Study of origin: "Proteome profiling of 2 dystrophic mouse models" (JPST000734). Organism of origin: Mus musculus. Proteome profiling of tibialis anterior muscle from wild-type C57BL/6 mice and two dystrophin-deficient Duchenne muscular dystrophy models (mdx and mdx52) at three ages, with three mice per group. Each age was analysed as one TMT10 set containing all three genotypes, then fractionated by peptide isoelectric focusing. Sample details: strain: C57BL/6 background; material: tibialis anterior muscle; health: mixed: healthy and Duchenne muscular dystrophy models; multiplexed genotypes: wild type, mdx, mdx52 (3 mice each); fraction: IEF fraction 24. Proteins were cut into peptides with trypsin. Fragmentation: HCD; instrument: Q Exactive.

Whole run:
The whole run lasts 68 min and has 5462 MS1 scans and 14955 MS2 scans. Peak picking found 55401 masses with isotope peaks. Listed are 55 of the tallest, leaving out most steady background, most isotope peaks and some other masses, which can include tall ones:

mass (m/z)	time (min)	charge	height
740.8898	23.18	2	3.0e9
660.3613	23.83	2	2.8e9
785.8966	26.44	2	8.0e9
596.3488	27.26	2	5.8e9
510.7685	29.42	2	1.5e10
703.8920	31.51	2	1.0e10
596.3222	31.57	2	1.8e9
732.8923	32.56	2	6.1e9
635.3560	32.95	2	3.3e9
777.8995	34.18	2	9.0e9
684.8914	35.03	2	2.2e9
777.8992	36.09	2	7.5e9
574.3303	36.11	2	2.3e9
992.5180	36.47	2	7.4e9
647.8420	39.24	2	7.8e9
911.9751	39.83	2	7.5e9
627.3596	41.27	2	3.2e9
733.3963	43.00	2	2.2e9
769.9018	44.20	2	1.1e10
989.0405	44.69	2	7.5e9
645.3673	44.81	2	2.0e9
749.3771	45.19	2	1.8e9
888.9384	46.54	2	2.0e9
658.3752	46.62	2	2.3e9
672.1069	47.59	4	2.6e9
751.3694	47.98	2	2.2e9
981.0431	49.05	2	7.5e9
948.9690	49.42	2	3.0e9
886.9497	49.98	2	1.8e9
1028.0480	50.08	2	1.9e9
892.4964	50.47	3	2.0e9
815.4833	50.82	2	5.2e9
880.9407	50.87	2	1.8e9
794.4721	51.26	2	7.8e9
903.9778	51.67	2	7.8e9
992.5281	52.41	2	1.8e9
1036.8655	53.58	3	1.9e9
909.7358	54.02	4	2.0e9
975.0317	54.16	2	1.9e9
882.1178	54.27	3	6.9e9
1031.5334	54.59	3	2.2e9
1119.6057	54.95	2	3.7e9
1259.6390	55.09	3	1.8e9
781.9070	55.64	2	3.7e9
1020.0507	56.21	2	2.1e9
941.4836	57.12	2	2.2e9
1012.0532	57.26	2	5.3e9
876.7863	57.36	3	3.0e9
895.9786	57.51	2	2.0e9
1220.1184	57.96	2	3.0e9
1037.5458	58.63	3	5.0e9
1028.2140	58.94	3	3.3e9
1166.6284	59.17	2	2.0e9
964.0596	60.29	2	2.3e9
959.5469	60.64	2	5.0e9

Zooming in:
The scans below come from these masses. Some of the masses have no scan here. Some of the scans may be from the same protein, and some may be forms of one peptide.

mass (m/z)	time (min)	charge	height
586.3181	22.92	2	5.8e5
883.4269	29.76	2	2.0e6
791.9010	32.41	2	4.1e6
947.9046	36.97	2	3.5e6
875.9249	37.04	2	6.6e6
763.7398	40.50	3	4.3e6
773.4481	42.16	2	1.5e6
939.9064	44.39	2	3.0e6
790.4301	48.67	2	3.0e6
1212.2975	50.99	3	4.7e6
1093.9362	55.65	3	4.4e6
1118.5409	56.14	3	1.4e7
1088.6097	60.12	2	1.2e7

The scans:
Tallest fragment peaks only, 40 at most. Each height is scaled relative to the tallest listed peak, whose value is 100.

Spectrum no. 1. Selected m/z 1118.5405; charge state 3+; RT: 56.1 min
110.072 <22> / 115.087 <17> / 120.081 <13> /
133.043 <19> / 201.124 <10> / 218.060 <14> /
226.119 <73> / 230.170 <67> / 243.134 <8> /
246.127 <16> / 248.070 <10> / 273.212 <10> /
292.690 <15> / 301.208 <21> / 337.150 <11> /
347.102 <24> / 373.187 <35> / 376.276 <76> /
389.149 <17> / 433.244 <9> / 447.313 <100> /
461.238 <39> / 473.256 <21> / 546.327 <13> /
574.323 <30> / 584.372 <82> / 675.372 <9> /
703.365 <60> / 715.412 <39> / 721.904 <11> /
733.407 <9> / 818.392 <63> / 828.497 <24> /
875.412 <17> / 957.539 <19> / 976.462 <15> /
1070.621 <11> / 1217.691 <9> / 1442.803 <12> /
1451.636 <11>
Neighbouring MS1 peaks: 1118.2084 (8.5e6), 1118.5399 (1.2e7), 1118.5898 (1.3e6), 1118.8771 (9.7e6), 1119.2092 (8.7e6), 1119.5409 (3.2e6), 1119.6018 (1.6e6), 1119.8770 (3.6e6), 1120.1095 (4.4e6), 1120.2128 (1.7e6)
Peptide: (tmt)-AC(cam)IEN(deam)GTSC(cam)IDIC(cam)GEPQFLELMHAK(tmt) isolated at M+1 (0.90)
Source protein: Saccharopine dehydrogenase-like oxidoreductase (Sccpdh, Q8R127)
Annotated peaks: 110.072 H immonium, 120.081 F immonium, 133.043 C(cam) immonium, 218.060 int C(cam)G, 226.119 int PQ, 230.170 whole tag, 243.134 int IE, 248.070 int SC(cam), 273.212 a1, 292.690 y3++, 301.208 b1, 347.102 int C(cam)GE, 373.187 int PQF, 376.276 y1, 389.149 int C(cam)ID, 433.244 a2, 447.313 y2, 461.238 b2, 546.327 a3, 574.323 b3, 584.372 y3, 675.372 a4, 703.365 b4, 715.412 y4, 721.904 y10++, 818.392 b5, 828.497 y5, 875.412 b6, 957.539 y6, 976.462 b7, 1070.621 y7, 1217.691 y8, 1442.803 y10, 1451.636 b11

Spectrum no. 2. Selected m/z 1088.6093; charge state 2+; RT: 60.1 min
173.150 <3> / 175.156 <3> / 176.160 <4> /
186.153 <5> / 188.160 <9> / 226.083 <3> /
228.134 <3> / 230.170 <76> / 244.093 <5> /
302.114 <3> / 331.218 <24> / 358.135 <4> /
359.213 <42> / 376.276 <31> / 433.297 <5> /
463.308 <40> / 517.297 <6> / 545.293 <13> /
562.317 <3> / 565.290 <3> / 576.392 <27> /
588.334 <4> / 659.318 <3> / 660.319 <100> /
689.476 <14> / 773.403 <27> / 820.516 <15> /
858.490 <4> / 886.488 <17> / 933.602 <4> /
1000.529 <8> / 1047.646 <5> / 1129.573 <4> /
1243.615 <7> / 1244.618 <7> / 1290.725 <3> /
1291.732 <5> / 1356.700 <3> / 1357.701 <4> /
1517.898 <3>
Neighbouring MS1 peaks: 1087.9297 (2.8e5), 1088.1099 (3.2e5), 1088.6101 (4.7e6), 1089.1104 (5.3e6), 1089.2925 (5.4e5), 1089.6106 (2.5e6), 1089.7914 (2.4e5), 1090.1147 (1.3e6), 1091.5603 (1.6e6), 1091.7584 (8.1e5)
Peptide: (tmt)-EWDLLNENIMLLSK(tmt) (0.99)
Source protein: 26S proteasome non-ATPase regulatory subunit 12 (Psmd12, Q9D8W5)
Annotated peaks: 226.083 int NE-H2O, 228.134 int LN, 230.170 whole tag, 244.093 int NE, 302.114 int WD, 331.218 a1, 358.135 int NEN, 359.213 b1, 376.276 y1, 463.308 y2, 517.297 a2, 545.293 b2, 576.392 y3, 660.319 b3, 689.476 y4, 773.403 b4, 820.516 y5, 858.490 a5, 886.488 b5, 933.602 y6, 1000.529 b6, 1047.646 y7, 1129.573 b7, 1243.615 b8, 1244.618 b8 isotope, 1290.725 y9, 1291.732 y9 isotope, 1356.700 b9, 1357.701 b9 isotope

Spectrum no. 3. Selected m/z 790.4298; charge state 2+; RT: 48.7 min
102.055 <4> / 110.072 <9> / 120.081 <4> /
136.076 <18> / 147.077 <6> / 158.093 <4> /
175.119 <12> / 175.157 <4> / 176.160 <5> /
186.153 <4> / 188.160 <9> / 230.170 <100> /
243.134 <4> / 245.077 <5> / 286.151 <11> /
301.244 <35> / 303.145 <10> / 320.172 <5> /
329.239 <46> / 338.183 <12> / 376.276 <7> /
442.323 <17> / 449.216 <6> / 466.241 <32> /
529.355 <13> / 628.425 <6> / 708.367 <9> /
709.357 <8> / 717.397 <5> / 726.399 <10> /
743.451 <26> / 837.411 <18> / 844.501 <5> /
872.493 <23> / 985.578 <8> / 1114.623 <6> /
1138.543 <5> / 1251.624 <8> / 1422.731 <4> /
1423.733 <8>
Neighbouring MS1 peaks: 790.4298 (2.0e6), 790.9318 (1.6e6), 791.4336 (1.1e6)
Peptide: (tmt)-VISVDELEYRQ (0.99)
Source protein: Eukaryotic translation initiation factor 4E transporter (Eif4enif1, Q9EST3)
Annotated peaks: 102.055 E immonium, 136.076 Y immonium, 147.077 y1, 230.170 whole tag, 243.134 int EL, 245.077 int DE, 286.151 y2-NH3, 301.244 a1, 320.172 int YR, 329.239 b1, 442.323 b2, 449.216 y3-NH3, 466.241 y3, 529.355 b3, 628.425 b4, 708.367 y5, 717.397 b10++, 743.451 b5, 837.411 y6, 844.501 a6, 872.493 b6, 985.578 b7, 1114.623 b8, 1138.543 y9, 1251.624 y10

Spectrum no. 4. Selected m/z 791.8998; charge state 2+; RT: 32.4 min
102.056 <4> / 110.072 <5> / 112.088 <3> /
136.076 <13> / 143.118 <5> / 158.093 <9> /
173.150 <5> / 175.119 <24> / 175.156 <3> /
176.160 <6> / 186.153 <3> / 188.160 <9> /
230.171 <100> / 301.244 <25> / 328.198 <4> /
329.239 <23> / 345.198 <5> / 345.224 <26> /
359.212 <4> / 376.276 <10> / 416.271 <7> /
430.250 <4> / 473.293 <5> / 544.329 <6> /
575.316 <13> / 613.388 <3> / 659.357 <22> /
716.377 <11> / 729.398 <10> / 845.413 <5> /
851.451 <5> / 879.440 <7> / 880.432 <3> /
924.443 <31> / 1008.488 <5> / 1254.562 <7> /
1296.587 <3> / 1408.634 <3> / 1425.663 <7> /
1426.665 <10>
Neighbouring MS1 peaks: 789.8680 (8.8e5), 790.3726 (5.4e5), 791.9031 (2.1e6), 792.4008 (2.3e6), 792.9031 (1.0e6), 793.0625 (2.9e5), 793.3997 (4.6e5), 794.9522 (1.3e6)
Peptide: (tmt)-VSGADGYETEGIR (0.99)
Source protein: DNA replication licensing factor MCM6 (Mcm6, P97311)
Annotated peaks: 102.056 E immonium, 112.088 R-NH3 immonium, 136.076 Y immonium, 158.093 y1-NH3, 175.119 y1, 230.171 whole tag, 301.244 a1, 328.198 y3-NH3, 329.239 b1, 345.224 y3, 416.271 b2, 473.293 b3, 544.329 b4, 575.316 y5, 659.357 b5, 716.377 b6, 851.451 a7, 879.440 b7, 924.443 y8, 1008.488 b8, 1254.562 y12

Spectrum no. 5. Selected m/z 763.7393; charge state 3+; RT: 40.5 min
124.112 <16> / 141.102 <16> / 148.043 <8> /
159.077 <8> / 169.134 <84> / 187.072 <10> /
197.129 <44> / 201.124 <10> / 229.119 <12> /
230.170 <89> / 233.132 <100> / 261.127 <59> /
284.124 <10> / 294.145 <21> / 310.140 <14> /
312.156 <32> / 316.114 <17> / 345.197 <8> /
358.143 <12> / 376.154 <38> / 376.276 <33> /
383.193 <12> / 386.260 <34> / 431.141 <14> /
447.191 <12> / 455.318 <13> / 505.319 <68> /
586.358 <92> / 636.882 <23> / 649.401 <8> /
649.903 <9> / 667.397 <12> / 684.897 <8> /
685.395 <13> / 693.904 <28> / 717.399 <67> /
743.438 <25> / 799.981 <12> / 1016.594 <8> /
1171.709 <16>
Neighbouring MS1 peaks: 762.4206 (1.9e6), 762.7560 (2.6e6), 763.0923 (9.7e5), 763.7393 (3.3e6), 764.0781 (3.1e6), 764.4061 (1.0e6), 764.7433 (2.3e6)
Peptide: M(ox)LDAEDIVNTPK(tmt)PDEK(tmt) (0.99)
Source protein: Alpha-actinin-3 (Actn3, O88990)
Annotated peaks: 159.077 int DA-CO, 187.072 int DA, 197.129 b2-CH4SO, 201.124 int LD-CO, 229.119 int LD, 230.170 whole tag, 233.132 a2, 261.127 b2, 312.156 b3-CH4SO, 316.114 int DAE, 358.143 b3-H2O, 376.154 b3, 376.276 y1, 383.193 b4-CH4SO, 431.141 int DAED, 447.191 b4, 455.318 int PK(tmt), 505.319 y2, 586.358 y6++, 636.882 y7++, 667.397 int PK(tmt)PD, 684.897 y8-H2O++, 685.395 y8-NH3++, 693.904 y8++, 717.399 y4, 743.438 y9++, 799.981 y10++, 1171.709 y6

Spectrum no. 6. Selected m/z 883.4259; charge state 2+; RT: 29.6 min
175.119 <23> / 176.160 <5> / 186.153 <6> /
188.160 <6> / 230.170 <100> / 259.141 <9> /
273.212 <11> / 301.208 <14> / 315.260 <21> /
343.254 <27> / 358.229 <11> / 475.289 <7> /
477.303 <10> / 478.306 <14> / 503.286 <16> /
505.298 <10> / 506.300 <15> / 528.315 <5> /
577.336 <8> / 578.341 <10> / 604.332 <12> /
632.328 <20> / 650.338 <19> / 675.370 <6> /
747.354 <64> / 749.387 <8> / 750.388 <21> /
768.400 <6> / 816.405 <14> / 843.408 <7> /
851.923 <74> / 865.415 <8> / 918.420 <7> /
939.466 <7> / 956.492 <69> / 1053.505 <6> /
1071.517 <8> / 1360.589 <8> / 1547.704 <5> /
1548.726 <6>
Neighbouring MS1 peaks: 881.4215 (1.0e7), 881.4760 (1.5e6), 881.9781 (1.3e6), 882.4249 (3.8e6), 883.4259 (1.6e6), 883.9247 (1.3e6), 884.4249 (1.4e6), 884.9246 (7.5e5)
Peptide: (tmt)-LC(cam)ENGNM(ox)NNVVTR (0.35) / none of these (0.65)
Source protein: Ubiquitin carboxyl-terminal hydrolase 15 (Usp15, Q8R5H1), if the peptide is right
Annotated peaks: 175.119 y1, 230.170 whole tag, 259.141 y2-NH3, 315.260 a1, 343.254 b1, 475.289 a2, 503.286 b2, 604.332 a3, 632.328 b3, 956.492 y9-CH4SO

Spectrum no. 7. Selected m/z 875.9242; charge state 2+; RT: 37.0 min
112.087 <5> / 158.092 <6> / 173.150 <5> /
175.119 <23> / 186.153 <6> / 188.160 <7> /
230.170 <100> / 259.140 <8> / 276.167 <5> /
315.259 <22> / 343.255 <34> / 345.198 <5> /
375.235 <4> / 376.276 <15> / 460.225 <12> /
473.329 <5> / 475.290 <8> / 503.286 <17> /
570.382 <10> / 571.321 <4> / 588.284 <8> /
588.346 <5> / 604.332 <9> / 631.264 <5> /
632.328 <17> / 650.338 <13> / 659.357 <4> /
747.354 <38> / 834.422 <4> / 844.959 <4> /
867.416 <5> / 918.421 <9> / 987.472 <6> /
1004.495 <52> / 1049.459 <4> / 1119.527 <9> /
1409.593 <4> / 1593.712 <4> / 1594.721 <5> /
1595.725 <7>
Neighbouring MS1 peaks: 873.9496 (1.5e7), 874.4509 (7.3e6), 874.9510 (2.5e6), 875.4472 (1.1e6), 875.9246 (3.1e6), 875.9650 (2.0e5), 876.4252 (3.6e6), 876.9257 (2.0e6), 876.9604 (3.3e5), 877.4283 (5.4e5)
Peptide: (tmt)-LC(cam)EN(deam)GNMNNVVTR (0.99)
Source protein: Ubiquitin carboxyl-terminal hydrolase 15 (Usp15, Q8R5H1)
Annotated peaks: 112.087 R-NH3 immonium, 158.092 y1-NH3, 175.119 y1, 230.170 whole tag, 259.140 y2-NH3, 276.167 y2, 315.259 a1, 343.255 b1, 375.235 y3, 475.290 a2, 503.286 b2, 571.321 y5-NH3, 588.346 y5, 604.332 a3, 632.328 b3, 747.354 b4, 867.416 prec-NH3++, 918.421 b6, 987.472 y9-NH3, 1004.495 y9, 1049.459 b7, 1119.527 y10

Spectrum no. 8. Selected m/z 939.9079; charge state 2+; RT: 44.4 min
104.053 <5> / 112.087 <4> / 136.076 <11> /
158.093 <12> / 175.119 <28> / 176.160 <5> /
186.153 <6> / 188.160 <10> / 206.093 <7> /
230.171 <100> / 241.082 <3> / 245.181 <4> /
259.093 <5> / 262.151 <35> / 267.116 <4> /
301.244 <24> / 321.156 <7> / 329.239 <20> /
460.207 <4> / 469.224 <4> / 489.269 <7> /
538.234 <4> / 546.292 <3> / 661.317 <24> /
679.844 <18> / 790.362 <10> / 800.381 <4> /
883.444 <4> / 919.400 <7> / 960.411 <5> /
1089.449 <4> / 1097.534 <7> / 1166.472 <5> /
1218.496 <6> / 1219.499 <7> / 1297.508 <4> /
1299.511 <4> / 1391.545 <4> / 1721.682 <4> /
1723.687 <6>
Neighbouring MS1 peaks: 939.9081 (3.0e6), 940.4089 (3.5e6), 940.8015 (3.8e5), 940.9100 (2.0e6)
Peptide: (tmt)-VC(cam)GDEEC(cam)SMLMYR (0.99)
Source protein: Transport and Golgi organization protein 1 homolog (Mia3, Q8BI84)
Annotated peaks: 104.053 M immonium, 112.087 R-NH3 immonium, 136.076 Y immonium, 158.093 y1-NH3, 175.119 y1, 230.171 whole tag, 241.082 int EE-H2O, 259.093 int EE, 301.244 a1, 321.156 y2-NH3, 329.239 b1, 469.224 y3, 489.269 b2, 546.292 b3, 661.317 b4, 790.362 b5, 800.381 y6, 919.400 b6, 960.411 y7, 1089.449 y8, 1166.472 b8, 1218.496 y9, 1219.499 y9 isotope, 1297.508 b9

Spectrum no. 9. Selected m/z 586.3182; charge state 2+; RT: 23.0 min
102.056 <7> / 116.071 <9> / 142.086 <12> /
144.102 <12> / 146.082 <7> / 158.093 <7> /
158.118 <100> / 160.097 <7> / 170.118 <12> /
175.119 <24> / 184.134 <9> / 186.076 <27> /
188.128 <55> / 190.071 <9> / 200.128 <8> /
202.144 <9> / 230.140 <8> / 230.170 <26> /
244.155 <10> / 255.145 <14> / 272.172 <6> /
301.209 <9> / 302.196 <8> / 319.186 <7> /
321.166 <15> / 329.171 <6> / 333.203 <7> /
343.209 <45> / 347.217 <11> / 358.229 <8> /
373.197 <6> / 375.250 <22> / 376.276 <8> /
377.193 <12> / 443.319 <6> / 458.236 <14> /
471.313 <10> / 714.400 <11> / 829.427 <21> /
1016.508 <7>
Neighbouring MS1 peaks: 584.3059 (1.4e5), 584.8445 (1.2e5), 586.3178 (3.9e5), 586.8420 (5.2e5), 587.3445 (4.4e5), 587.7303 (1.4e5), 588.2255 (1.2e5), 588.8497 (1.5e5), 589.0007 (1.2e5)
Peptide: (tmt)-AGLAGDDAPR (0.75) / none of these (0.25)
Annotated peaks: 158.093 y1-NH3, 175.119 y1, 230.170 whole tag, 255.145 y2-NH3, 272.172 y2, 301.209 b1, 343.209 y3, 358.229 b2, 443.319 a3, 458.236 y4, 471.313 b3, 714.400 b6, 829.427 b7

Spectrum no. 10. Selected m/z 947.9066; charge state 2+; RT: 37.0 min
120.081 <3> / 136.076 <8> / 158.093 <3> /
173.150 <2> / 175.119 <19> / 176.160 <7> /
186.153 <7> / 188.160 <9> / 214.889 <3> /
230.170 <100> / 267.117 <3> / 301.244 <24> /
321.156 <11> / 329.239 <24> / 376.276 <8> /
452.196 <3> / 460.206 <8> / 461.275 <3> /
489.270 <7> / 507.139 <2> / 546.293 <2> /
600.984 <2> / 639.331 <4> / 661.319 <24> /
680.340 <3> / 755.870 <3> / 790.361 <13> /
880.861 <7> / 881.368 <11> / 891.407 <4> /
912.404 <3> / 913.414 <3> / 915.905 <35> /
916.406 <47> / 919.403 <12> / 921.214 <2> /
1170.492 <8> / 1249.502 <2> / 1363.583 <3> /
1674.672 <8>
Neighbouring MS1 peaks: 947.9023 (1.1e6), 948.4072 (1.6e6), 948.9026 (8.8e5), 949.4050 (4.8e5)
Relative to scan 8, this peptide measures about 16.00 Da heavier. The peaks in common include that scan's b1, b2, b3, b4, b5, b6 and y1.
Peptide: (tmt)-VC(cam)GDEEC(cam)SM(ox)LMYR (0.95) / (tmt)-VC(cam)GDEEC(cam)SMLM(ox)YR (0.05)
Source protein: Transport and Golgi organization protein 1 homolog (Mia3, Q8BI84)
Annotated peaks (top candidate): 136.076 Y immonium, 158.093 y1-NH3, 175.119 y1, 230.170 whole tag, 301.244 a1, 321.156 y2-NH3, 329.239 b1, 452.196 y3-NH3, 461.275 a2, 489.270 b2, 546.293 b3, 661.319 b4, 790.361 b5, 891.407 a6, 912.404 y7-CH4SO, 913.414 y7-CH4SO isotope, 915.905 prec-CH4SO++, 916.406 prec-CH4SO++ isotope, 919.403 b6, 1170.492 y9-CH4SO, 1249.502 b9-CH4SO

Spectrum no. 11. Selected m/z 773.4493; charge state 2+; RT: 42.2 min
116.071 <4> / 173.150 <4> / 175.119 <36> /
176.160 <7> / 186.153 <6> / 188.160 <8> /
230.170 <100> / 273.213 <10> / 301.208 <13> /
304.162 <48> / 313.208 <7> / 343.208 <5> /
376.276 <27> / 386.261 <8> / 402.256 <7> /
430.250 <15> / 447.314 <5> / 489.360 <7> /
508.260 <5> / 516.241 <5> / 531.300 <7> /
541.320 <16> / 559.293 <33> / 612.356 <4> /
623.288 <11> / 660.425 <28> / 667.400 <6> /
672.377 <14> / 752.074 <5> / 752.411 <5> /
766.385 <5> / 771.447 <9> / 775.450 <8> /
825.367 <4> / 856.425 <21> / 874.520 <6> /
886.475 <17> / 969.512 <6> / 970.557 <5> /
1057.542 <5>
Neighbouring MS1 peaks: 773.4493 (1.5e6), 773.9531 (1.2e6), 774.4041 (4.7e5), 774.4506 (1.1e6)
Peptide: (tmt)-AEEIVDGNLK(tmt) (0.99)
Source protein: Alpha-actinin-3 (Actn3, O88990)
Annotated peaks: 230.170 whole tag, 273.213 a1, 301.208 b1, 376.276 y1, 402.256 a2, 430.250 b2, 489.360 y2, 531.300 a3, 559.293 b3, 660.425 y4, 672.377 b4, 771.447 b5, 775.450 y5, 874.520 y6, 886.475 b6, 1057.542 b8

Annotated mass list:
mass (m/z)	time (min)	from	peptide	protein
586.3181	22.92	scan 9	(tmt)-AGLAGDDAPR (uncertain)	-
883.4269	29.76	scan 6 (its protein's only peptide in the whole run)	(tmt)-LC(cam)ENGNM(ox)NNVVTR (only a guess)	Usp15, if the peptide is right (rests on one peptide)
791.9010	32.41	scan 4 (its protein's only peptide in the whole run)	(tmt)-VSGADGYETEGIR	Mcm6 (rests on one peptide)
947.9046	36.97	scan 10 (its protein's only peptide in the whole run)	(tmt)-VC(cam)GDEEC(cam)SM(ox)LMYR (site uncertain)	Mia3 (rests on one peptide)
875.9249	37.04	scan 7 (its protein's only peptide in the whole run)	(tmt)-LC(cam)EN(deam)GNMNNVVTR	Usp15 (rests on one peptide)
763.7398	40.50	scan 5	M(ox)LDAEDIVNTPK(tmt)PDEK(tmt)	Actn3
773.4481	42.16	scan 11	(tmt)-AEEIVDGNLK(tmt)	Actn3
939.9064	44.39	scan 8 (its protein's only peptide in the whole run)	(tmt)-VC(cam)GDEEC(cam)SMLMYR	Mia3 (rests on one peptide)
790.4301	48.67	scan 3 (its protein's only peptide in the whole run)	(tmt)-VISVDELEYRQ	Eif4enif1 (rests on one peptide)
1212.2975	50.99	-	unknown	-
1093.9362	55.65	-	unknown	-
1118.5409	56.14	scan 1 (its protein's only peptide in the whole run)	(tmt)-AC(cam)IEN(deam)GTSC(cam)IDIC(cam)GEPQFLELMHAK(tmt) isolated at M+1	Sccpdh (rests on one peptide)
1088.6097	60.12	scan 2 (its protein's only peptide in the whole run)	(tmt)-EWDLLNENIMLLSK(tmt)	Psmd12 (rests on one peptide)

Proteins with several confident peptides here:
- Scans 5 and 11: 2 peptides of Alpha-actinin-3 (Actn3, O88990). These scans cover residues 125-134 and 234-249 of its 900 residues.